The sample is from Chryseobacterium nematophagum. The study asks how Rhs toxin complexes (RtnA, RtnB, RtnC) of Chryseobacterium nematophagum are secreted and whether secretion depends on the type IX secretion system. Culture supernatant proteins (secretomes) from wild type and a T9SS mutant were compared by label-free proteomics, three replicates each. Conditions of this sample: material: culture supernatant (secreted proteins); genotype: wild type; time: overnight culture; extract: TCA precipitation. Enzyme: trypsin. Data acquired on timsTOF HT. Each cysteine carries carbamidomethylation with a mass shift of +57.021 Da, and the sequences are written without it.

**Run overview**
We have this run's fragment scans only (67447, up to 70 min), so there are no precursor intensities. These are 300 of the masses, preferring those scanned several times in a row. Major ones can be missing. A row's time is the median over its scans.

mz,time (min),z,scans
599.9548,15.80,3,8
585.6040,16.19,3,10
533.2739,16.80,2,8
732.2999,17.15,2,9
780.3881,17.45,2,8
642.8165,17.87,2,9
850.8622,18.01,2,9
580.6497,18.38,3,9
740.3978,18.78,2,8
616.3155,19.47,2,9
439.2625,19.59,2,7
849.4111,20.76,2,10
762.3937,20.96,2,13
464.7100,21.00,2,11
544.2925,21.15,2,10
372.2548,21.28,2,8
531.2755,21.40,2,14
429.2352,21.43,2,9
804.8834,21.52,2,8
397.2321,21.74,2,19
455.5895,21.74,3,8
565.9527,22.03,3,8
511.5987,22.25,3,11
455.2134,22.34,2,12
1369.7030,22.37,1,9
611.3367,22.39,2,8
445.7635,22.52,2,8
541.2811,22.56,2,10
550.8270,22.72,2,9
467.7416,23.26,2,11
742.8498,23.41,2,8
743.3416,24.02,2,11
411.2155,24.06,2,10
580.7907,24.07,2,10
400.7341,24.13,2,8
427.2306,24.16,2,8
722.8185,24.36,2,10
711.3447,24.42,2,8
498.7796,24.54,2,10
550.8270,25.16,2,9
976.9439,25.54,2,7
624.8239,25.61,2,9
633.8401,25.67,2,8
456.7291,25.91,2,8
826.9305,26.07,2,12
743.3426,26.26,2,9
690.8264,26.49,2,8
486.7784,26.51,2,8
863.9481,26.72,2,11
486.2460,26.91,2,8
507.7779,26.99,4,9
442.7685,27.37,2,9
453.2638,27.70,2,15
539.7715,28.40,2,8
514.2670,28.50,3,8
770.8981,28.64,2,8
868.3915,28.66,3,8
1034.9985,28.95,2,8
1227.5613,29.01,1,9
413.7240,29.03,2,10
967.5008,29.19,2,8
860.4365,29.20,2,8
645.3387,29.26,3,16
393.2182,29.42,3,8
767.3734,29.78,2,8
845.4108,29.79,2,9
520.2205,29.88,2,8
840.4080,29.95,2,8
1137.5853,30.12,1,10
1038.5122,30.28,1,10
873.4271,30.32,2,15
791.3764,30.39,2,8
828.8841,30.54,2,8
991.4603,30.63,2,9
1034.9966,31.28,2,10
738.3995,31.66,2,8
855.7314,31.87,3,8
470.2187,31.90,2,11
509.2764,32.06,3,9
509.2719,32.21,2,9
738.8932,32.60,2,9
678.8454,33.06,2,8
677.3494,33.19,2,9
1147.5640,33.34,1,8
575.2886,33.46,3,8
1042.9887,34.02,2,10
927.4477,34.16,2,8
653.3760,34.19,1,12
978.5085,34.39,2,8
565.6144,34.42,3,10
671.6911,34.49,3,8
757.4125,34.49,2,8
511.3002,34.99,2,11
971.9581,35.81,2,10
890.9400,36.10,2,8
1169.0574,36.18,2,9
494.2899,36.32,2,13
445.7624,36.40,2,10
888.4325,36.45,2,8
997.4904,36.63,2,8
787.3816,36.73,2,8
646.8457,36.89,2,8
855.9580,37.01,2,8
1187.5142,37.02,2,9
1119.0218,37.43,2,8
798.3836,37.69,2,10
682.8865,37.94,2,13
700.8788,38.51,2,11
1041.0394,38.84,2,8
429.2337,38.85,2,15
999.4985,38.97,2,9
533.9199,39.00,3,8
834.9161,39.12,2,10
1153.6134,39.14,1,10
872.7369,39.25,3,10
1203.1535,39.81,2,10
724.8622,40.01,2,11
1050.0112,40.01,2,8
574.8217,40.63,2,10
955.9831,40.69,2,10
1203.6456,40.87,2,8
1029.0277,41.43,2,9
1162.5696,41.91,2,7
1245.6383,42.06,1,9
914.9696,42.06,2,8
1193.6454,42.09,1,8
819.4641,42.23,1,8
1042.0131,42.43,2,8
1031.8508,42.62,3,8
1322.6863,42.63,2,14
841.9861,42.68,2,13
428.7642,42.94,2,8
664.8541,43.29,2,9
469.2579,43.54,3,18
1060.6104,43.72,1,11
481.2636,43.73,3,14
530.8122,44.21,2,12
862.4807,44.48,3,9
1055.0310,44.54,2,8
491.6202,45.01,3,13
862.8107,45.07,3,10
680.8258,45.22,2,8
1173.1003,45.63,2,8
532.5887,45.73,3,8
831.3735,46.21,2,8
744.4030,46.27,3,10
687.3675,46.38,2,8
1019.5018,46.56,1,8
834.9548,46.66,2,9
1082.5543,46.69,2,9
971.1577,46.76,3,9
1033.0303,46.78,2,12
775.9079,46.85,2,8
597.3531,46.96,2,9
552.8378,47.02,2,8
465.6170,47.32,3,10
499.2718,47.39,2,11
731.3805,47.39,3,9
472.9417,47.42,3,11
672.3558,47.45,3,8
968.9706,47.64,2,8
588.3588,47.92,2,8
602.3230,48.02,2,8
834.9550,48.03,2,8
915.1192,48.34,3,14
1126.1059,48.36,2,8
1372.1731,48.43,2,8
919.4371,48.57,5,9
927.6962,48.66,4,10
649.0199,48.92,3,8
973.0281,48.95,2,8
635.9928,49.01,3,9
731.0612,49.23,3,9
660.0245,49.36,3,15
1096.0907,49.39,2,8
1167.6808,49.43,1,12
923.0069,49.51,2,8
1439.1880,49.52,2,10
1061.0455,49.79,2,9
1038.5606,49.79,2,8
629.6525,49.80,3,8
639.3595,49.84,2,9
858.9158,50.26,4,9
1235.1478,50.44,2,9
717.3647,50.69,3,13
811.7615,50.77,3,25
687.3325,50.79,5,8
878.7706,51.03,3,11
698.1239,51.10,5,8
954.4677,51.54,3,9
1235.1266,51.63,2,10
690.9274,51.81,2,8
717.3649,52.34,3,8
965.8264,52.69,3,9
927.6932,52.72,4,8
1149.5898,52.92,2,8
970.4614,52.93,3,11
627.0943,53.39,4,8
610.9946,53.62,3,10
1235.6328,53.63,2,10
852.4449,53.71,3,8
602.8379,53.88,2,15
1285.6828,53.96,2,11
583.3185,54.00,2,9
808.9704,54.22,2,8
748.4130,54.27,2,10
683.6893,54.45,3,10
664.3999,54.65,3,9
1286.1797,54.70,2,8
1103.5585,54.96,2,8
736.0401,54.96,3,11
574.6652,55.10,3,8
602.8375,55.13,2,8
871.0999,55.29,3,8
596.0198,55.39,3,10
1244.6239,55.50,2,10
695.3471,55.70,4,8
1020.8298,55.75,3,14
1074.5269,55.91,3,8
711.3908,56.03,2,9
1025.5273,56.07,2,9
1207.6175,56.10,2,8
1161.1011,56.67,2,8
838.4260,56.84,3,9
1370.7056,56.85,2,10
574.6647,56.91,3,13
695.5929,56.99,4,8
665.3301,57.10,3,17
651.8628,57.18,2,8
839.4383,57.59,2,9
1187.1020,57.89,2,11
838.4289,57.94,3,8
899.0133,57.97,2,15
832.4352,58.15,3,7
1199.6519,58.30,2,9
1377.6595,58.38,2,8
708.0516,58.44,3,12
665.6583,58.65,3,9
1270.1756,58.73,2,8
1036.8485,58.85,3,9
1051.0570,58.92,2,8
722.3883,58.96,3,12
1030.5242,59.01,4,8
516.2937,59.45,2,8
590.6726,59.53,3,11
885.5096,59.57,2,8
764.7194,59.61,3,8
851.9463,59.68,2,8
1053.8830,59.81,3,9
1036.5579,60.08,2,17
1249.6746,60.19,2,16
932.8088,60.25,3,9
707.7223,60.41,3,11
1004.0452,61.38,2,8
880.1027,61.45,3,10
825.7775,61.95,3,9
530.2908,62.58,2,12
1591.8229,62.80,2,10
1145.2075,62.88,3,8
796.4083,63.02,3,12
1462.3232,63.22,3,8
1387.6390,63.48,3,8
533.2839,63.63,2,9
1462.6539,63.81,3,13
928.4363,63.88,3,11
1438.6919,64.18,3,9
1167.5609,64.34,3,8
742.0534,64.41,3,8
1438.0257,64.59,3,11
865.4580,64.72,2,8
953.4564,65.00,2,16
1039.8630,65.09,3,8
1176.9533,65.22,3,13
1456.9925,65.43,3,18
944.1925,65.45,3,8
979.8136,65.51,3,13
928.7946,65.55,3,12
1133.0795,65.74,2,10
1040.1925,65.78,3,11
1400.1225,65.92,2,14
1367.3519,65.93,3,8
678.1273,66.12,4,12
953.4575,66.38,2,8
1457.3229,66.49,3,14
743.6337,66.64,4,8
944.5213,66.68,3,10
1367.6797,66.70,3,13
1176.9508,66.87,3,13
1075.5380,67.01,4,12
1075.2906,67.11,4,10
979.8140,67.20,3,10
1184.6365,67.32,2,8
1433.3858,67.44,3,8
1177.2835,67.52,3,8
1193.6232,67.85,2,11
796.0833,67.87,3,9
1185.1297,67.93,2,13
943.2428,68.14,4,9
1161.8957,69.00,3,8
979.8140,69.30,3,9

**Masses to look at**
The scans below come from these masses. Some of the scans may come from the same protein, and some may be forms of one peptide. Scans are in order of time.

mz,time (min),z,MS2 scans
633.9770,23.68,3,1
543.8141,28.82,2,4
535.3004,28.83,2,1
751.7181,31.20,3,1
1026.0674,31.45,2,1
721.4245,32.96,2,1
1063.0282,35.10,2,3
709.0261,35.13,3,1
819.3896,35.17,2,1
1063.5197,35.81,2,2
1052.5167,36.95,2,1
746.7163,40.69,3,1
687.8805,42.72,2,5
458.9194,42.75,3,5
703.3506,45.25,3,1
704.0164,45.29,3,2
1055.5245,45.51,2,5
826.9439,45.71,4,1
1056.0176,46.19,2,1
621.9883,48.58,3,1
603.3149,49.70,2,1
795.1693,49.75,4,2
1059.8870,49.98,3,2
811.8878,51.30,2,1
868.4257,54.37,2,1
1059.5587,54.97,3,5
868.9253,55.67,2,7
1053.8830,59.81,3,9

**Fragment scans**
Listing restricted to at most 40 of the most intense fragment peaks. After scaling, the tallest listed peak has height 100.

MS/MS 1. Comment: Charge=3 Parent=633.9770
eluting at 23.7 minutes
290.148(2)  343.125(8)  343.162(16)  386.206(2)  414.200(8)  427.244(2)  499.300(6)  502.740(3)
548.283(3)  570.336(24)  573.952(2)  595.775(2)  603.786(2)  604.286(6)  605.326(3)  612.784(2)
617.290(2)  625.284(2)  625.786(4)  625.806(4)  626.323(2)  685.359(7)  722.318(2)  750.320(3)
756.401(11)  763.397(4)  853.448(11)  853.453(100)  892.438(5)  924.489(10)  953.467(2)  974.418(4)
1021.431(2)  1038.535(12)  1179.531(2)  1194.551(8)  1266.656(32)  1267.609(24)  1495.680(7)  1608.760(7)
Potential peptides:
  YKISLNCEESASNKQ[Deamidated]K, about even, 50%
  YKISLNCEESASN[Deamidated]KQK, less likely, 30%
Too few site-determining ions to place the modification firmly.
Peak annotations, assuming the first: y5 605.33; b10(2+) 612.78; y7 763.40; y8 892.44; y13 1495.68; y14 1608.76

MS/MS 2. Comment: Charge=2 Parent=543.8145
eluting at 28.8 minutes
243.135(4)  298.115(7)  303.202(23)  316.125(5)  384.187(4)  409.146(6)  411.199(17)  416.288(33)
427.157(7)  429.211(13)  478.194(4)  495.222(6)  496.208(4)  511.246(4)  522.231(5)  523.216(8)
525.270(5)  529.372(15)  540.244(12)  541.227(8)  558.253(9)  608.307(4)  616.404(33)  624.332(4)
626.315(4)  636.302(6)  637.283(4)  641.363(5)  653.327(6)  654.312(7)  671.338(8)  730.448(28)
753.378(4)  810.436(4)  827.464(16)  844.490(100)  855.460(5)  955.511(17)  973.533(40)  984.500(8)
Potential peptides:
  LENNSIIVGK, almost certain, 99%
Peak annotations: b2 243.14; int NNS-H2O 298.12; y3 303.20; int NNS 316.13; y4 416.29; int NNSI 429.21; y5 529.37; b5-H2O 540.24; b5-NH3 541.23; b5 558.25; y6 616.40; b6-H2O 653.33; b6-NH3 654.31; b6 671.34; y7 730.45; y8-NH3 827.46; y8 844.49; y9 973.53

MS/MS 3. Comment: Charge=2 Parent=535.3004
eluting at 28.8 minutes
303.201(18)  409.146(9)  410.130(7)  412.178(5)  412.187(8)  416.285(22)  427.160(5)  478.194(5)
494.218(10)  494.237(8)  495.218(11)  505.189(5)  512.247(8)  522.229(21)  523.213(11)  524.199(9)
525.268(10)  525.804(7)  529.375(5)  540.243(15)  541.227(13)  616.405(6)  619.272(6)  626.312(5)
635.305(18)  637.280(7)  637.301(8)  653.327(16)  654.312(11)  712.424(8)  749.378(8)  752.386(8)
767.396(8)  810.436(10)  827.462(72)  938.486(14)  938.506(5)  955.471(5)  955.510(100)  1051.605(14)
Potential peptides:
  LEN[Ammonia-loss]NSIIVGK, less likely, 35%
  LENN[Ammonia-loss]SIIVGK, less likely, 35%
Too few site-determining ions to place the modification firmly.
Peak annotations, assuming the first: y3 303.20; int N[Ammonia-loss]NSI 412.19; y4 416.29; b5-H2O 523.21; b5-NH3 524.20; y5 529.38; b5 541.23; y6 616.41; a6 626.31; b6-NH3 637.28; b6 654.31; b7-H2O 749.38; b7 767.40; y8-NH3 810.44; y8 827.46; y9-H2O 938.49

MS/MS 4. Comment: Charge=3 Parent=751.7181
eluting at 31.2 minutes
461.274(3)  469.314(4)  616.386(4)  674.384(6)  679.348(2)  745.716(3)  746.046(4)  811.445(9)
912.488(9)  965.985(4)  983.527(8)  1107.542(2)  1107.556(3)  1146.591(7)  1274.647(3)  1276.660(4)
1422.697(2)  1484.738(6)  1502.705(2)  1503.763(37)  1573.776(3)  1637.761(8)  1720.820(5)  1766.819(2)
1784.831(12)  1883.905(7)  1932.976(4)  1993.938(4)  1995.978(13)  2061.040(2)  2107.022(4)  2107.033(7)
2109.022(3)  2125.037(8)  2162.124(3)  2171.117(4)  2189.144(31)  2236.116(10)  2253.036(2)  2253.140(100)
Potential peptides:
  KQLVFSEM[Oxidation]GAYATHNVSNIK, almost certain, 99%
Peak annotations: y4 461.27; b4 469.31; b5 616.39; y6 674.38; p-H2O(3+) 745.72; p-NH3(3+) 746.05; y7 811.45; y8 912.49; y9 983.53; b10 1107.56; y10 1146.59; y12 1274.65; y15 1637.76; y16-CH4SO 1720.82; y16-H2O 1766.82; y16 1784.83; y17 1883.91; y18-CH4SO 1932.98; b18 1993.94; y19-CH4SO 2061.04; b19 2107.03; y19 2125.04; p 2253.14

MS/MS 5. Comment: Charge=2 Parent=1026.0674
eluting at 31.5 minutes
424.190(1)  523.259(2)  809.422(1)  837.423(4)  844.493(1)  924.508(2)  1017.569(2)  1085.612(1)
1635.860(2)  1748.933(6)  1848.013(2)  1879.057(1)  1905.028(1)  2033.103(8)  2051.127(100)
Potential peptides:
  ATHNVSNIKLENNSIIVGK, almost certain, 99%
Peak annotations: b4 424.19; b5 523.26; b15-H2O(2+) 809.42; b8 837.42; y8 844.49; b17(2+) 924.51; p-NH3(2+) 1017.57; b15 1635.86; b16 1748.93; b17 1848.01; y17 1879.06; b18 1905.03; p 2051.13

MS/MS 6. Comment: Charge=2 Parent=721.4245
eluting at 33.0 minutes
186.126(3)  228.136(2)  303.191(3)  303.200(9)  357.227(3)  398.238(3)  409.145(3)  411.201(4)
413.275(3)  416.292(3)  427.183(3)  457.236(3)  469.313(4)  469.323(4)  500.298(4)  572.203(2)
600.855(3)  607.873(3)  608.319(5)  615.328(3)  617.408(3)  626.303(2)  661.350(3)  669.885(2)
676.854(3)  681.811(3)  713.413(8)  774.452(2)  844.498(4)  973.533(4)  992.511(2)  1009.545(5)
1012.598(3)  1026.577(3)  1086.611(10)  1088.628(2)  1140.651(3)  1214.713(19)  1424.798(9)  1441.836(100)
Relative to scan 2, this peptide measures about 355.22 Da heavier. Recurring here: scan 2's y3, y4, y8 and y9. Shifted by that mass: scan 2's b6 to 1026.58 (b9 here).
Potential peptides:
  NIKLENNSIIVGK, almost certain, 99%
Peak annotations: b2 228.14; y3 303.20; int SIIV 413.28; y4 416.29; b8(2+) 457.24; b4 469.31; y7-NH3 713.41; y8 844.50; y9 973.53; b9-NH3 1009.55; b9 1026.58; y10 1086.61; y11 1214.71; p 1441.84

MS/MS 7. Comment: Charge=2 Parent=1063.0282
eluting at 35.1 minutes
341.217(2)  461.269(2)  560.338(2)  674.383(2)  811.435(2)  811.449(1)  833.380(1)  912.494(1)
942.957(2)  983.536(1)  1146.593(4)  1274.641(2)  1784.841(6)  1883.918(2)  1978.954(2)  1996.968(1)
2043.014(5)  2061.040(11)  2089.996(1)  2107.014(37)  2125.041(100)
Relative to scan 4, this peptide measures about 128.09 Da lighter. Shared peaks include that scan's y6, y7, y8, y9, y10, y12, y16 and y17. Shifted by that mass: scan 4's b4 to 341.22 (b3 here), b19 to 1978.95 (b18 here), y19 to 1996.97 (y18 here).
Potential peptides:
  QLVFSEM[Oxidation]GAYATHNVSNIK, almost certain, 99%
Peak annotations: b3 341.22; y4 461.27; y5 560.34; y6 674.38; y7 811.44; b7-H2O 833.38; y8 912.49; y9 983.54; y10 1146.59; y12 1274.64; y16 1784.84; y17 1883.92; b18 1978.95; y18 1996.97; p 2125.04

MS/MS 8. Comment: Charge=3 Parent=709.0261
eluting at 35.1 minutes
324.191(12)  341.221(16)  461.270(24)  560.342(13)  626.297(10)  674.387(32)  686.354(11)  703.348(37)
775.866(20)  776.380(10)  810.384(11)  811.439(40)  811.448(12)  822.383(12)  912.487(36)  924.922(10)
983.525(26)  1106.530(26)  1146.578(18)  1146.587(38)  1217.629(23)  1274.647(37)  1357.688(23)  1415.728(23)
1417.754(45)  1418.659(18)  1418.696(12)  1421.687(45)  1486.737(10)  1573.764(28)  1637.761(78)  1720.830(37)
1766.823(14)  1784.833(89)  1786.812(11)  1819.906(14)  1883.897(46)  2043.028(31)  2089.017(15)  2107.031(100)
The same neutral mass as scan 7, at another charge and at about the same time. The peaks in common include that scan's y6, y7, y8, y9, y10, y12, y16 and y17.
Potential peptides:
  QLVFSEM[Oxidation]GAYATHNVSNIK, almost certain, 99%
Peak annotations: b3-NH3 324.19; b3 341.22; y4 461.27; y5 560.34; y6 674.39; b6-H2O 686.35; p-NH3(3+) 703.35; y14(2+) 775.87; y15-H2O(2+) 810.38; y7 811.44; y8 912.49; b17-NH3(2+) 924.92; y9 983.53; y10 1146.59; y11 1217.63; y12 1274.65; y13-CH4SO 1357.69; y13 1421.69; y14-CH4SO 1486.74; y15-CH4SO 1573.76; y15 1637.76; y16-CH4SO 1720.83; y16-H2O 1766.82; y16 1784.83; y17-CH4SO 1819.91; y17 1883.90

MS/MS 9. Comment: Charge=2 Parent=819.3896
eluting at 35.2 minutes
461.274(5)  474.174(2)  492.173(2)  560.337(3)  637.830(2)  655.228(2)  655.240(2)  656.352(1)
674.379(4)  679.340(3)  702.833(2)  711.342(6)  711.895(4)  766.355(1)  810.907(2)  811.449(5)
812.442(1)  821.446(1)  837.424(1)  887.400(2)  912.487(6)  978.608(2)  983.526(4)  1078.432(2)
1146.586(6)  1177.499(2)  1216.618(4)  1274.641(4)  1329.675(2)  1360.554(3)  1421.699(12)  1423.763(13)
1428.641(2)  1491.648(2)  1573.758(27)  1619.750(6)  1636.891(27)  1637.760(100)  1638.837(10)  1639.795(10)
Against scan 7, this peptide measures about 487.28 Da lighter. Recurring here: scan 7's y4, y5, y6, y7, y8, y9, y10 and y12. Shifted by that mass: that scan's b18 to 1491.65 (b14 here).
Potential peptides:
  SEM[Oxidation]GAYATHNVSNIK, almost certain, 99%
Peak annotations: y4 461.27; b5-H2O 474.17; b5 492.17; y5 560.34; y12(2+) 637.83; b6 655.24; y6 674.38; y13-NH3(2+) 702.83; y13(2+) 711.34; y7 811.45; y8 912.49; y9 983.53; b10 1078.43; y10 1146.59; b11 1177.50; y12 1274.64; b13-H2O 1360.55; y13 1421.70; b14 1491.65; p 1637.76

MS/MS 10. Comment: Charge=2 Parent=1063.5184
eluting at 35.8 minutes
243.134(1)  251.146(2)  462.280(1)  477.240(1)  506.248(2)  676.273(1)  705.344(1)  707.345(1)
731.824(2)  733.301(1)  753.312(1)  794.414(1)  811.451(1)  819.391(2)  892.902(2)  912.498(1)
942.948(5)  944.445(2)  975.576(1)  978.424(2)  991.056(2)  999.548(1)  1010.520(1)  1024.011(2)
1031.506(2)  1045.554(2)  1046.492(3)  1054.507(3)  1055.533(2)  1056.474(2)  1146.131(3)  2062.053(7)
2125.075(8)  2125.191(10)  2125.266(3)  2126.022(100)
Potential peptides:
  Q[Deamidated]LVFSEM[Oxidation]GAYATHNVSNIK, more likely than not, 75%
Peak annotations: b2 243.13; b6 705.34; y7-NH3 794.41; y7 811.45; y15(2+) 819.39; y16(2+) 892.90; y8 912.50; p-H2O(2+) 1054.51; p 2126.02

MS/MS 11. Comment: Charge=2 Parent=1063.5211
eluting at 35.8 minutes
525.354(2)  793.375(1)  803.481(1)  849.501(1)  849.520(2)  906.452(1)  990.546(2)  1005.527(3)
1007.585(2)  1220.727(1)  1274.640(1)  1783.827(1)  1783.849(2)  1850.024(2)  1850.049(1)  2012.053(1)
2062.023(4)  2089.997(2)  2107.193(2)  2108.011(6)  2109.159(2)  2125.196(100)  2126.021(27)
Potential peptides:
  QLVFSEM[Oxidation]GAYATHNVSNIK with an M+1 precursor, about even, 50%
  Q[Deamidated]LVFSEM[Oxidation]GAYATHNVSNIK, less likely, 5%
Deamidation and a 13C precursor both add about 1 Da.
Peak annotations, assuming the first: y12 1274.64

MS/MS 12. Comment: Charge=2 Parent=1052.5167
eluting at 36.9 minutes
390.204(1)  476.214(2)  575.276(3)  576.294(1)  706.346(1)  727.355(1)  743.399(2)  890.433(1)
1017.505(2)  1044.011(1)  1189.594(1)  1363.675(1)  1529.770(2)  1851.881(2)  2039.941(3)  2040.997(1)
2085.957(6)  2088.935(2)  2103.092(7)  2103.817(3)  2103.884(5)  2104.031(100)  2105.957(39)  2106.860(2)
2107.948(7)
Potential peptides:
  VDFNVPQDDQLKVTDNTR, about even, 60%
Peak annotations: y3 390.20; b4 476.21; b5 575.28; p-NH3(2+) 1044.01; y10 1189.59; y13 1529.77

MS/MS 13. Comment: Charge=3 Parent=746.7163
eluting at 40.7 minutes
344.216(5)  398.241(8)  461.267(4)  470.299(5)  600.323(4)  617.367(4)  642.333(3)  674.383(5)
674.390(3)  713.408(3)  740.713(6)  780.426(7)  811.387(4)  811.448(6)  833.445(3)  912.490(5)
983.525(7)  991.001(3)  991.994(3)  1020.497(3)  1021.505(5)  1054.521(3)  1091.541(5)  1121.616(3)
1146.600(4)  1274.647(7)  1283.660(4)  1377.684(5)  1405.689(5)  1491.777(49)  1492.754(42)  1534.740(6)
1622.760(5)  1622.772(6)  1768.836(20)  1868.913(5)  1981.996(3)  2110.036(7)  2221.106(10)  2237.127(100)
Against scan 4, this peptide measures about 15.01 Da lighter. Shared peaks include scan 4's y4, y6, y7, y8, y9, y10 and y12. Moved by the same mass: that scan's y19 to 2110.04.
Potential peptides:
  KQ[Deamidated]LVFSEMGAYATHNVSNIK, almost certain, 98%
Peak annotations: y4 461.27; b4 470.30; y11-H2O(2+) 600.32; b5 617.37; y6 674.38; p-H2O(3+) 740.71; y15(2+) 811.39; y7 811.45; b7 833.45; y8 912.49; y9 983.53; y18(2+) 991.00; b9 1021.51; y10 1146.60; y12 1274.65; y13 1405.69; y14 1534.74; y16 1768.84; y19 2110.04

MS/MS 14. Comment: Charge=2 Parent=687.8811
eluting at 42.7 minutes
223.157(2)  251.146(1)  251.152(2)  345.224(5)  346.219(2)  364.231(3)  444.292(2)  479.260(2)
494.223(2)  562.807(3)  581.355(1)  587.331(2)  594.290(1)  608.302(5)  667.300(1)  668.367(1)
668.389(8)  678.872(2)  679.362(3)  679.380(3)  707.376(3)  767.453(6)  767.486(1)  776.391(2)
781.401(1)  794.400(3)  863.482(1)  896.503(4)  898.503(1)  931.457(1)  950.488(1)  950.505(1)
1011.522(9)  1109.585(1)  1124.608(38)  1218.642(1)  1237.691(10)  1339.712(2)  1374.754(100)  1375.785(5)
Potential peptides:
  HILDEVSHVLGR, almost certain, 99%
Peak annotations: a2 223.16; b2 251.15; y3 345.22; b3-H2O 346.22; b3 364.23; y4 444.29; b4 479.26; y10(2+) 562.81; y5 581.36; b5 608.30; y6 668.39; p-H2O(2+) 678.87; p-NH3(2+) 679.36; a6 679.38; b6 707.38; y7 767.45; b7-H2O 776.39; b7 794.40; y8 896.50; b8 931.46; y9 1011.52; y10 1124.61; y11 1237.69; p 1374.75

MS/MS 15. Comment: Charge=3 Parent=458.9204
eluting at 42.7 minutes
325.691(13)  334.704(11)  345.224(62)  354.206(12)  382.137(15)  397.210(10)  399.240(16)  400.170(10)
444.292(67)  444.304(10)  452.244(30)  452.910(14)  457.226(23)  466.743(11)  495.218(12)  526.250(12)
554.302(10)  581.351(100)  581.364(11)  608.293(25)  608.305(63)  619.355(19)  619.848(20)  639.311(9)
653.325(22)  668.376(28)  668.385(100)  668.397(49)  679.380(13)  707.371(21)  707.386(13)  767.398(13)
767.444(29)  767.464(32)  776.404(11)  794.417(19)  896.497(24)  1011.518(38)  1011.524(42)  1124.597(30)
The same neutral mass as scan 14, in a different charge state and at about the same time. Recurring here: scan 14's y3, y4, y5, y6, y7, y8, y9 and y10.
Potential peptides:
  HILDEVSHVLGR, almost certain, 99%
Peak annotations: y6-H2O(2+) 325.69; y3 345.22; y4 444.29; p-H2O(3+) 452.91; b8-H2O(2+) 457.23; y10-NH3(2+) 554.30; y5 581.35; b5 608.31; y11(2+) 619.36; y6 668.39; a6 679.38; b6 707.37; y7 767.44; b7-H2O 776.40; b7 794.42; y8 896.50; y9 1011.52; y10 1124.60

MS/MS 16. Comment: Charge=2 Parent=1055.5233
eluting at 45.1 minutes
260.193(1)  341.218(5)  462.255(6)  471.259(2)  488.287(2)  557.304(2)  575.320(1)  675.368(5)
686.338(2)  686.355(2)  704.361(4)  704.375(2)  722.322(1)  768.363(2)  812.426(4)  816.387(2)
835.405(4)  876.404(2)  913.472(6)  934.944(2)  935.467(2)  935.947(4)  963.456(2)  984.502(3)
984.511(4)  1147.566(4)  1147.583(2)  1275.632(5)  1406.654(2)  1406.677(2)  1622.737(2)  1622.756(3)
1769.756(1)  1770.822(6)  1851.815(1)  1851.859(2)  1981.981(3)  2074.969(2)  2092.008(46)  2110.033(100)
Against scan 8, this peptide measures about 15.02 Da lighter. Shared peaks include that scan's b3. Moved by the same mass, divided by the ion's charge: that scan's y13 to 1406.68, y14(2+) to 768.36, y15 to 1622.76.
Potential peptides:
  QLVFSEMGAYATHNVSN[Deamidated]IK, highly likely, 90%
Peak annotations: y2 260.19; b3 341.22; y4 462.26; b4-NH3 471.26; b4 488.29; b5-H2O 557.30; b5 575.32; y6 675.37; b6-H2O 686.36; b6 704.36; y14(2+) 768.36; y7 812.43; b15-NH3(2+) 816.39; b7 835.41; y16-H2O(2+) 876.40; y8 913.47; y17(2+) 934.94; a9 935.47; b9 963.46; y9 984.51; y10 1147.57; y12 1275.63; y13 1406.68; y15 1622.76; y17-NH3 1851.86; y18 1981.98; p 2110.03

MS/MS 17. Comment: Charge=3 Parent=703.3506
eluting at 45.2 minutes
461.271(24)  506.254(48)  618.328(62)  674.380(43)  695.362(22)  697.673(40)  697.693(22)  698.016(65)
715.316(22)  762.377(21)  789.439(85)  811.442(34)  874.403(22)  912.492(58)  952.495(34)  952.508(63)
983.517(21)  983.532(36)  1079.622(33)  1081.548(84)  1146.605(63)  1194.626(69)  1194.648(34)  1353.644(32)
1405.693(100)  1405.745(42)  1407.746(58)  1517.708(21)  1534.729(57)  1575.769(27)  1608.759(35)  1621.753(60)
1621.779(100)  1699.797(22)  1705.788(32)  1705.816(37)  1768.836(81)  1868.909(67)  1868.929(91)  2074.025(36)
Compared with scan 7, the neutral mass is about 17.01 Da lighter. Recurring here: that scan's y4, y6, y7, y8, y9 and y10.
Potential peptides:
  [Gln->pyro-Glu]-QLVFSEM[Oxidation]GAYATHNVSNIK, highly likely, 90%
Peak annotations: y4 461.27; y6 674.38; p-NH3(3+) 697.67; y7 811.44; y8 912.49; y9 983.53; y10 1146.61

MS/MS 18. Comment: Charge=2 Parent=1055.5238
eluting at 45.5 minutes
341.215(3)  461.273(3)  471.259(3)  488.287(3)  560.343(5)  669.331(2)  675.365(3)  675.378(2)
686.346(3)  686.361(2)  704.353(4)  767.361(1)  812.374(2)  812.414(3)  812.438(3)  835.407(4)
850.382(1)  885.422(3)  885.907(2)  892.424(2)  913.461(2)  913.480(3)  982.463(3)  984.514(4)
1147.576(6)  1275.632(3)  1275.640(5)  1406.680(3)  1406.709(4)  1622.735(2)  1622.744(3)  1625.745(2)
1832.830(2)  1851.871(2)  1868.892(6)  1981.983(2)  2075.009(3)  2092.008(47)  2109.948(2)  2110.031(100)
The same precursor as scan 16 and at about the same time. A modification may sit on another residue here, which would move the fragments between the two sites. Recurring here: that scan's y7, y8, y9, y10, y12, y13, y15 and y18.
Potential peptides:
  QLVFSEMGAYATHN[Deamidated]VSNIK, almost certain, 99%
Peak annotations: b3 341.22; y4 461.27; b4-NH3 471.26; b4 488.29; y5 560.34; y6 675.37; b6-H2O 686.35; b6 704.35; y7 812.44; b7 835.41; y16(2+) 885.42; b8 892.42; y8 913.48; b18(2+) 982.46; y9 984.51; y10 1147.58; y12 1275.63; y13 1406.68; y15 1622.74; b17-H2O 1832.83; y17-NH3 1851.87; y17 1868.89; y18 1981.98; p 2110.03

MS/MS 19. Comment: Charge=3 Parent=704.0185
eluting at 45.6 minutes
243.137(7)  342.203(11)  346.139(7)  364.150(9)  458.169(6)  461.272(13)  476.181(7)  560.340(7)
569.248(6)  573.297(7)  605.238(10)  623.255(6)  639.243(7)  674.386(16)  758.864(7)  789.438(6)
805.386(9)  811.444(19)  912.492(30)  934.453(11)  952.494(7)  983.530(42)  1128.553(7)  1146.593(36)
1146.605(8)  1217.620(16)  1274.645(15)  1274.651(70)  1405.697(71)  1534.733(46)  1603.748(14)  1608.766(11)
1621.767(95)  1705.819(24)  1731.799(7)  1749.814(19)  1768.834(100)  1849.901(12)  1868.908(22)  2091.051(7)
Compared with scan 13, this peptide measures about 128.09 Da lighter. Shared peaks include that scan's y7, y8, y9, y10, y12, y13, y14 and y16. Moved by the same mass: scan 13's b4 to 342.20 (b3 here).
Potential peptides:
  Q[Deamidated]LVFSEMGAYATHNVSNIK, highly likely, 90%
  QLVFSEMGAYATHNVSNIK with an M+1 precursor, less likely, 5%
Deamidation and a 13C precursor both add about 1 Da.
Peak annotations, assuming the first: b2 243.14; b3 342.20; int FSE-H2O 346.14; int FSE 364.15; y4 461.27; y5 560.34; y6 674.39; y14-H2O(2+) 758.86; y7 811.44; y8 912.49; y17(2+) 934.45; y9 983.53; y10 1146.59; y11 1217.62; y12 1274.65; y13 1405.70; y14 1534.73; y15-H2O 1603.75; y15 1621.77; y16 1768.83; y17-H2O 1849.90

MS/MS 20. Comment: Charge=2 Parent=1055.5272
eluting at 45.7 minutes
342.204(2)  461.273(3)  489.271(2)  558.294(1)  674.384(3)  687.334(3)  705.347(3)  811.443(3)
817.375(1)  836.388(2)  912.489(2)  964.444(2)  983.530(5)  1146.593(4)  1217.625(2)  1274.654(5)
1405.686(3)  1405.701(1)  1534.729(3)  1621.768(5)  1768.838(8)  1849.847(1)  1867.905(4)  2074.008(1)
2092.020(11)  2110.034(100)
The same neutral mass as scan 19, at another charge and at about the same time. Shared peaks include that scan's y9, y10, y11, y12, y13, y14, y15 and y16.
Potential peptides:
  Q[Deamidated]LVFSEMGAYATHNVSNIK, almost certain, 98%
Peak annotations: b3 342.20; y4 461.27; b4 489.27; b5-H2O 558.29; y6 674.38; b6-H2O 687.33; b6 705.35; y7 811.44; b7 836.39; y8 912.49; b9 964.44; y9 983.53; y10 1146.59; y11 1217.63; y12 1274.65; y13 1405.69; y14 1534.73; y15 1621.77; y16 1768.84; y17 1867.91; p 2110.03

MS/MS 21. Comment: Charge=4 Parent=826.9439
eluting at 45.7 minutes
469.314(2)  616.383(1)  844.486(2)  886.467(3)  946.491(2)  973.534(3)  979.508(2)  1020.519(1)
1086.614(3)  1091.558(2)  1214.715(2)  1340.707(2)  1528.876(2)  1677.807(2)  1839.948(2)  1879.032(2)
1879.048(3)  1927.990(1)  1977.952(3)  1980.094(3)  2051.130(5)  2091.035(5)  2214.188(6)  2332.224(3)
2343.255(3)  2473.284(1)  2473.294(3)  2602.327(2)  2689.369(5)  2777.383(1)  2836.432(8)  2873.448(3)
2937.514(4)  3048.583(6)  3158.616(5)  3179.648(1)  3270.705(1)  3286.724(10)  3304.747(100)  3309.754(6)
Relative to scan 5, this peptide measures about 1253.63 Da heavier. Shared peaks include scan 5's y8 and y17. Shifted by that mass: that scan's b4 to 1677.81 (b15 here), b8 to 2091.04 (b19 here), b18 to 3158.62 (b29 here).
Potential peptides:
  KQLVFSEMGAYATHNVSNIKLENNSIIVGK, almost certain, 99%
Peak annotations: b4 469.31; b5 616.38; y8 844.49; y9 973.53; b9 1020.52; y10 1086.61; b10 1091.56; y11 1214.72; y14 1528.88; b15 1677.81; y17 1879.03; b18 1977.95; y18 1980.09; y19 2051.13; b19 2091.04; y20 2214.19; b21 2332.22; y23 2473.28; y24 2602.33; b24 2689.37; y26 2836.43; y28 3048.58; b29 3158.62; p 3304.75

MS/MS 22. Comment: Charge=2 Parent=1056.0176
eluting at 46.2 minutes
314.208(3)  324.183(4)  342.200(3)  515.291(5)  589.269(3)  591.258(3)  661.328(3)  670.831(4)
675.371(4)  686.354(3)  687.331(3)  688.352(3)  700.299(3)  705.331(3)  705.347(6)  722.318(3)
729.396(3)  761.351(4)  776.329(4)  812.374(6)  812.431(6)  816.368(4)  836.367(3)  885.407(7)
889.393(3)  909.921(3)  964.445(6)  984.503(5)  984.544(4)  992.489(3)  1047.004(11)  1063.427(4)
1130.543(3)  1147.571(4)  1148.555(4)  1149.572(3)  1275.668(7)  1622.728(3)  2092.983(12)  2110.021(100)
Relative to scan 20, this peptide measures about 0.98 Da heavier. The peaks in common include scan 20's b3, b6 and b9. Shifted by that mass: that scan's y6 to 675.37, y7 to 812.43, y9 to 984.50, y10 to 1147.57, y15 to 1622.73.
Potential peptides:
  Q[Deamidated]LVFSEMGAYATHN[Deamidated]VSNIK, about even, 60%
  Q[Deamidated]LVFSEMGAYATHNVSN[Deamidated]IK, less likely, 25%
Too few site-determining ions to place the modification firmly.
Peak annotations, assuming the first: a3 314.21; b3 342.20; y6 675.37; b6-H2O 687.33; b6 705.35; b14(2+) 776.33; y7 812.43; y16(2+) 885.41; b9 964.45; y9 984.50; p-H2O(2+) 1047.00; y10-NH3 1130.54; y10 1147.57; y15 1622.73

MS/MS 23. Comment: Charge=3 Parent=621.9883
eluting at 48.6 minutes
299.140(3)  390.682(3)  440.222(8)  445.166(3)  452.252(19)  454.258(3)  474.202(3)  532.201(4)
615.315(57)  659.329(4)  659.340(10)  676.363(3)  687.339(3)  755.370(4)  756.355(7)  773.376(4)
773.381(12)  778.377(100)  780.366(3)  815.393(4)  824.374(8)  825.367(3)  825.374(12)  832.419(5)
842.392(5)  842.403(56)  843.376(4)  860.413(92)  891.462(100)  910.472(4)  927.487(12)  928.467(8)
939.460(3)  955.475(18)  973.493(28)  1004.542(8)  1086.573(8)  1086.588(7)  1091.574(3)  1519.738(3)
Potential peptides:
  KLSSQDNSILYYFTGK, highly likely, 90%
Peak annotations: int LYY 440.22; int SQDN 445.17; y4 452.25; int YYF 474.20; y5 615.32; b6 659.34; b7-H2O 755.37; b7-NH3 756.36; b7 773.38; y6 778.38; a8 832.42; b8-H2O 842.40; b8-NH3 843.38; b8 860.41; y7 891.46; b9-H2O 955.48; b9 973.49; y8 1004.54; b10 1086.57; y9 1091.57

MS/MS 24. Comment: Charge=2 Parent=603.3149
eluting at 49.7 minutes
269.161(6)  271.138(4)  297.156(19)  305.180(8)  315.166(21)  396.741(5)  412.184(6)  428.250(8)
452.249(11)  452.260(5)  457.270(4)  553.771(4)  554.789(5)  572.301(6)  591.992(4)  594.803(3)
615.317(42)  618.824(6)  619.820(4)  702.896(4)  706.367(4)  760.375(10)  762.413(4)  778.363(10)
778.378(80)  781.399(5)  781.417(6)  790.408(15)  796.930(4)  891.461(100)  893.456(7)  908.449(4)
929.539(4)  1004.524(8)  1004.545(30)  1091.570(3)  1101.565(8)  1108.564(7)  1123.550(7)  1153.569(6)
Against scan 23, the neutral mass is about 658.33 Da lighter. Recurring here: that scan's y4, y5, y6, y7, y8 and y9. Moved by the same mass: scan 23's b9 to 315.17 (b3 here), b10 to 428.25 (b4 here).
Potential peptides:
  NSILYYFTGK, almost certain, 99%
Peak annotations: b3-H2O 297.16; y3 305.18; b3 315.17; int YFT 412.18; b4 428.25; y4 452.25; p-NH3(2+) 594.80; y5 615.32; y6 778.38; y7 891.46; y8 1004.55; y9 1091.57

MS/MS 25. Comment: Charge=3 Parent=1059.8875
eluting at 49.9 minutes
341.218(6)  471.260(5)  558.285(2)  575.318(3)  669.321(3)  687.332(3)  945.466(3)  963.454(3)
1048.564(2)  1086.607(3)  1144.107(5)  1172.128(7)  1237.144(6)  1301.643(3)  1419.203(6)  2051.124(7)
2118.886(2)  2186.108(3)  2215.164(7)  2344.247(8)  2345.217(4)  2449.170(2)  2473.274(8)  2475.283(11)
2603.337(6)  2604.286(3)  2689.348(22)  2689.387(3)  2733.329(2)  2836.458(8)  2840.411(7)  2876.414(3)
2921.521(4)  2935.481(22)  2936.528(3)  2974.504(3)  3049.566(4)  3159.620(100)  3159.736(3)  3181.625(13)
Potential peptides:
  QLVFSEMGAYATHNVSNIKLENNSIIVGK with an M+1 precursor, more likely than not, 70%
  QLVFSEMGAYATHN[Deamidated]VSNIKLENNSIIVGK, less likely, 10%
  QLVFSEMGAYATHNVSN[Deamidated]IKLENNSIIVGK, less likely, 5%
Peak annotations, assuming the first: b3 341.22; b4-NH3 471.26; b5-NH3 558.29; b5 575.32; b6-NH3 687.33; b9 963.45; y10 1086.61; y23(2+) 1237.14; y24(2+) 1301.64; y19 2051.12; b20-H2O 2186.11; y23 2473.27; y25 2689.35; y27 2935.48

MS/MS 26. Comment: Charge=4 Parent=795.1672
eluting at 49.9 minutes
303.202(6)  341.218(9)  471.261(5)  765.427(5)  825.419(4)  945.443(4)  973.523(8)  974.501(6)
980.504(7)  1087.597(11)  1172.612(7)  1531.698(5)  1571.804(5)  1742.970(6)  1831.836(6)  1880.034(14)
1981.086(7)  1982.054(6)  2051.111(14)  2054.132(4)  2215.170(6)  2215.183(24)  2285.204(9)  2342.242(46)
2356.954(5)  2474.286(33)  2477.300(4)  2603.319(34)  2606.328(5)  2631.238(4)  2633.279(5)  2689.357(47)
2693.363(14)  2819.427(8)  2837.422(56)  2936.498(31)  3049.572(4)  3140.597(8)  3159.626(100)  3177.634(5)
Potential peptides:
  QLVFSEMGAYATHNVSNIKLEN[Deamidated]NSIIVGK, about even, 40%
  QLVFSEMGAYATHNVSNIKLENN[Deamidated]SIIVGK, less likely, 35%
Too few site-determining ions to place the modification firmly.
Peak annotations, assuming the first: y3 303.20; b3 341.22; b4-NH3 471.26; y14(2+) 765.43; y23(3+) 825.42; b9-H2O 945.44; y9 974.50; y10 1087.60; b14-H2O 1531.70; y16 1742.97; b17-H2O 1831.84; y17 1880.03; y18 1981.09; y20 2215.17; y23 2474.29; y24 2603.32; b24-H2O 2631.24; y26-H2O 2819.43; y26 2837.42; y27 2936.50; y28 3049.57; p 3177.63

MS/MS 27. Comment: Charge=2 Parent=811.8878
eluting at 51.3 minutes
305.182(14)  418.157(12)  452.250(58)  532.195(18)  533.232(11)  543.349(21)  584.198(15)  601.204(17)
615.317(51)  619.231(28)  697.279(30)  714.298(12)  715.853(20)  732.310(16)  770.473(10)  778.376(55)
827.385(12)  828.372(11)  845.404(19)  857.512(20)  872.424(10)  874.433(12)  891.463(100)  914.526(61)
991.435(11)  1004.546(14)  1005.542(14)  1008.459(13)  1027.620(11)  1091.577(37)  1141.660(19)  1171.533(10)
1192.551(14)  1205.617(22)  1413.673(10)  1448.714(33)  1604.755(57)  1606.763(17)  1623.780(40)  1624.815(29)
Compared with scan 23, this peptide measures about 241.18 Da lighter. Recurring here: scan 23's y4, y5, y6, y7, y8 and y9. Shifted by that mass: that scan's b6 to 418.16 (b4 here), b7 to 532.20 (b5 here), b8 to 619.23 (b6 here), b9 to 732.31 (b7 here), b10 to 845.40 (b8 here).
Potential peptides:
  SSQDNSILYYFTGK, almost certain, 99%
Peak annotations: y3 305.18; b4 418.16; y4 452.25; b5 532.20; y5 615.32; b6 619.23; b7-H2O 714.30; y12-H2O(2+) 715.85; b7 732.31; y6 778.38; b8-H2O 827.39; b8-NH3 828.37; b8 845.40; y7-NH3 874.43; y7 891.46; b9-NH3 991.44; y8 1004.55; y8+i 1005.54; b9 1008.46; y9 1091.58; b10 1171.53; y10 1205.62; y12 1448.71

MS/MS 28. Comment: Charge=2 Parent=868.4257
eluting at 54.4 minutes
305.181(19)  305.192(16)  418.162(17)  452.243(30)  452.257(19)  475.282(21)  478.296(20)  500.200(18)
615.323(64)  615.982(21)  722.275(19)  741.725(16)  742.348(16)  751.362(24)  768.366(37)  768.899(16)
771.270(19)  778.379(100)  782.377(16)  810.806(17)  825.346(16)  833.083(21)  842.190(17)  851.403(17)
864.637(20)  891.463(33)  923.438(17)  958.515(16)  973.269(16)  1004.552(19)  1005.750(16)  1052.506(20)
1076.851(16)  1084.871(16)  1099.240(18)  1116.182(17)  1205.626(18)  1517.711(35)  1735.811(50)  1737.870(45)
Relative to scan 27, this peptide measures about 113.08 Da heavier. Shared peaks include scan 27's y3, y4, y5, y6, y7, y8 and y10.
Potential peptides:
  LSSQDNSILYYFTGK, almost certain, 99%
Peak annotations: y3 305.18; int SSQD 418.16; y4 452.26; y5 615.32; y13(2+) 768.37; y6 778.38; y7 891.46; y8 1004.55; y10 1205.63; y13-H2O 1517.71

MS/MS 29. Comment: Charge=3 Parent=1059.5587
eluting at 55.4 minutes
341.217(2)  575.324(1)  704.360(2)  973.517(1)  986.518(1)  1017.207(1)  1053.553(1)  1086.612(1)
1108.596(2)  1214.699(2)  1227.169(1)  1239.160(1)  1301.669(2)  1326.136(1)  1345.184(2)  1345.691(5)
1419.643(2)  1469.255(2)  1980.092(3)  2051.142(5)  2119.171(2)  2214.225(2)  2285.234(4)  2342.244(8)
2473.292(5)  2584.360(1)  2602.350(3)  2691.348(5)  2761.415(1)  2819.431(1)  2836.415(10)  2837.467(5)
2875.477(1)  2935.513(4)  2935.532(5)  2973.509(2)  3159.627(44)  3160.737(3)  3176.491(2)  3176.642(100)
Against scan 21, this peptide measures about 128.09 Da lighter. Recurring here: that scan's y10, y11, y18, y19, y20, y23, y24 and y26. Shifted by that mass: that scan's b4 to 341.22 (b3 here).
Potential peptides:
  QLVFSEMGAYATHNVSNIKLENNSIIVGK, almost certain, 99%
Peak annotations: b3 341.22; b5 575.32; b6 704.36; y9 973.52; p-H2O(3+) 1053.55; y10 1086.61; y11 1214.70; y24(2+) 1301.67; y25(2+) 1345.18; y25(2+)+i 1345.69; y18 1980.09; y19 2051.14; y20 2214.23; y21 2285.23; y22 2342.24; y23 2473.29; y24-H2O 2584.36; y24 2602.35; b25 2761.42; y26-NH3 2819.43; y26 2836.42; y27 2935.51; b27 2973.51; p 3176.64

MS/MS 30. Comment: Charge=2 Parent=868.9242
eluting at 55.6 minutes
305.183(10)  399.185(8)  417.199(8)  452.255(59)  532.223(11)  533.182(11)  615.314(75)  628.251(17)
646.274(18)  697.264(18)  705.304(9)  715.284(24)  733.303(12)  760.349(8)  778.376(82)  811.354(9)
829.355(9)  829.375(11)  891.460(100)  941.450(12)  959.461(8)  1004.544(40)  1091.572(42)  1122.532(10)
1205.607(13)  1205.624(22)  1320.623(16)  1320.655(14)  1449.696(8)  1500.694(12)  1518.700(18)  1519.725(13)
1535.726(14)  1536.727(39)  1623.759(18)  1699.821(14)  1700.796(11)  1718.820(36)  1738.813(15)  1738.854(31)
Relative to scan 28, the neutral mass is about 1.00 Da heavier. Shared peaks include that scan's y3, y4, y5, y6, y7, y8 and y10.
Potential peptides:
  LSSQ[Deamidated]DNSILYYFTGK, almost certain, 99%
Peak annotations: y3 305.18; b4-H2O 399.19; b4 417.20; y4 452.26; b5 532.22; y5 615.31; b6-H2O 628.25; b6 646.27; a7 705.30; b7-H2O 715.28; b7 733.30; y13-NH3(2+) 760.35; y6 778.38; b8-NH3 829.36; y7 891.46; b9-H2O 941.45; b9 959.46; y8 1004.54; y9 1091.57; b10 1122.53; y10 1205.62; y11 1320.66; y12 1449.70; y13-H2O 1518.70; y13-NH3 1519.73; y13 1536.73; y14 1623.76

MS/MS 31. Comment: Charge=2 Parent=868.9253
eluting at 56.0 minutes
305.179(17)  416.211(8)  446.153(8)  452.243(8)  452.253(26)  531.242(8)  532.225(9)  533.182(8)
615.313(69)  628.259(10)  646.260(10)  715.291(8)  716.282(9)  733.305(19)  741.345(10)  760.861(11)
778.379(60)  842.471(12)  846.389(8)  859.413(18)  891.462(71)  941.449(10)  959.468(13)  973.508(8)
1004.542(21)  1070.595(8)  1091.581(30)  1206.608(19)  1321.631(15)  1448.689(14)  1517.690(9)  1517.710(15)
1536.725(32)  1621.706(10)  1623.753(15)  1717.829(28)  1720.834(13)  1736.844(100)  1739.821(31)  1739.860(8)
The same precursor as scan 30 and at about the same time. A modification may sit on another residue here, which would move the fragments between the two sites. Recurring here: that scan's y4, y5, y6, y7, y8, y9, y13 and y14.
Potential peptides:
  LSSQDN[Deamidated]SILYYFTGK, almost certain, 99%
Peak annotations: y3 305.18; b4 416.21; int SQDN[Deamidated] 446.15; y4 452.25; b5 531.24; y5 615.31; b6-H2O 628.26; b6 646.26; b7-H2O 715.29; b7-NH3 716.28; b7 733.31; y6 778.38; b8 846.39; y7 891.46; b9-H2O 941.45; b9 959.47; y8 1004.54; y9 1091.58; y10 1206.61; y11 1321.63; y13 1536.73; y14 1623.75; p 1736.84

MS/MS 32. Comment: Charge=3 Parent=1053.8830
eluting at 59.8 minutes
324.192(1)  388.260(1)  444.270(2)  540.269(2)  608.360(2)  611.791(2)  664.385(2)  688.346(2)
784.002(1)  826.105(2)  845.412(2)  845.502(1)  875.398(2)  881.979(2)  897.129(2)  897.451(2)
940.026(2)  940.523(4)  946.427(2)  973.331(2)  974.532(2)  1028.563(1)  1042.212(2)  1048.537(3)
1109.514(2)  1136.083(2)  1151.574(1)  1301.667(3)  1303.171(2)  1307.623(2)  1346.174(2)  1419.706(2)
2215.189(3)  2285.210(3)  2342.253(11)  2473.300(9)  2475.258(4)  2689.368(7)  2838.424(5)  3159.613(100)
Compared with scan 29, this peptide measures about 17.03 Da lighter. Shared peaks include that scan's y21, y22, y23 and y24(2+). Moved by the same mass: that scan's b3 to 324.19.
Potential peptides:
  [Gln->pyro-Glu]-QLVFSEMGAYATHNVSNIKLENNSIIVGK, highly likely, 90%
Peak annotations: b3 324.19; b8 875.40; y17(2+) 940.03; y17(2+)+i 940.52; b9 946.43; b10 1109.51; y24(2+) 1301.67; b24-NH3(2+) 1307.62; y21 2285.21; y22 2342.25; y23 2473.30; y25 2689.37; p 3159.61

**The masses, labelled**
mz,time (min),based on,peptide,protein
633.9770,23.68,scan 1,YKISLNCEESASNKQ[Deamidated]K (site uncertain),Uncharacterized protein (A0A3M7LA08)
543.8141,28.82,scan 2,LENNSIIVGK,Uncharacterized protein (A0A3M7LA08)
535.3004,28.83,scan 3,LEN[Ammonia-loss]NSIIVGK (only a guess),"Uncharacterized protein (A0A3M7LA08), if the peptide is right"
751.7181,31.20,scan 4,KQLVFSEM[Oxidation]GAYATHNVSNIK,Uncharacterized protein (A0A3M7LA08)
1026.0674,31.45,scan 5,ATHNVSNIKLENNSIIVGK,Uncharacterized protein (A0A3M7LA08)
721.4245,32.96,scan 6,NIKLENNSIIVGK,Uncharacterized protein (A0A3M7LA08)
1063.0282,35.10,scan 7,QLVFSEM[Oxidation]GAYATHNVSNIK,Uncharacterized protein (A0A3M7LA08)
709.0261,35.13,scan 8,QLVFSEM[Oxidation]GAYATHNVSNIK,Uncharacterized protein (A0A3M7LA08)
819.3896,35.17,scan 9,SEM[Oxidation]GAYATHNVSNIK,Uncharacterized protein (A0A3M7LA08)
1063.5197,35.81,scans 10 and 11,Q[Deamidated]LVFSEM[Oxidation]GAYATHNVSNIK (uncertain),"Uncharacterized protein (A0A3M7LA08), if the peptide is right"
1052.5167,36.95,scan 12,VDFNVPQDDQLKVTDNTR (uncertain),"pgk, if the peptide is right"
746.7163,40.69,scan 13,KQ[Deamidated]LVFSEMGAYATHNVSNIK,Uncharacterized protein (A0A3M7LA08)
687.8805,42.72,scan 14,HILDEVSHVLGR,pgk
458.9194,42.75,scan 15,HILDEVSHVLGR,pgk
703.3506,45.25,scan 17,[Gln->pyro-Glu]-QLVFSEM[Oxidation]GAYATHNVSNIK,Uncharacterized protein (A0A3M7LA08)
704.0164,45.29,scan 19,Q[Deamidated]LVFSEMGAYATHNVSNIK,Uncharacterized protein (A0A3M7LA08)
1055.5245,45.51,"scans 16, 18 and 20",QLVFSEMGAYATHN[Deamidated]VSNIK,Uncharacterized protein (A0A3M7LA08)
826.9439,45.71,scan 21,KQLVFSEMGAYATHNVSNIKLENNSIIVGK,Uncharacterized protein (A0A3M7LA08)
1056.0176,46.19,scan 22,Q[Deamidated]LVFSEMGAYATHN[Deamidated]VSNIK (site uncertain),Uncharacterized protein (A0A3M7LA08)
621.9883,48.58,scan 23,KLSSQDNSILYYFTGK,Uncharacterized protein (A0A3M7LA08)
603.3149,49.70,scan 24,NSILYYFTGK,Uncharacterized protein (A0A3M7LA08)
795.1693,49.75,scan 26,QLVFSEMGAYATHNVSNIKLEN[Deamidated]NSIIVGK (only a guess),"Uncharacterized protein (A0A3M7LA08), if the peptide is right"
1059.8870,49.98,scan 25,QLVFSEMGAYATHNVSNIKLENNSIIVGK with an M+1 precursor (modification uncertain),Uncharacterized protein (A0A3M7LA08)
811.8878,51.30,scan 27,SSQDNSILYYFTGK,Uncharacterized protein (A0A3M7LA08)
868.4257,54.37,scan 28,LSSQDNSILYYFTGK,Uncharacterized protein (A0A3M7LA08)
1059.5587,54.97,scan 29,QLVFSEMGAYATHNVSNIKLENNSIIVGK,Uncharacterized protein (A0A3M7LA08)
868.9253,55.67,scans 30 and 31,LSSQDN[Deamidated]SILYYFTGK,Uncharacterized protein (A0A3M7LA08)
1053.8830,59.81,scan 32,[Gln->pyro-Glu]-QLVFSEMGAYATHNVSNIKLENNSIIVGK,Uncharacterized protein (A0A3M7LA08)

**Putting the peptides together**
- Scans 1, 2, 4, 5, 6, 7, 8, 9, 13, 16, 17, 18, 19, 20, 21, 22, 23, 24, 25, 27, 28, 29, 30, 31 and 32: 13 peptides of Uncharacterized protein (D1632_15940, A0A3M7LA08). These scans cover residues 25-40, 49-78 and 82-97 of its 161 residues. Scans 3, 10, 11 and 26 may belong here too.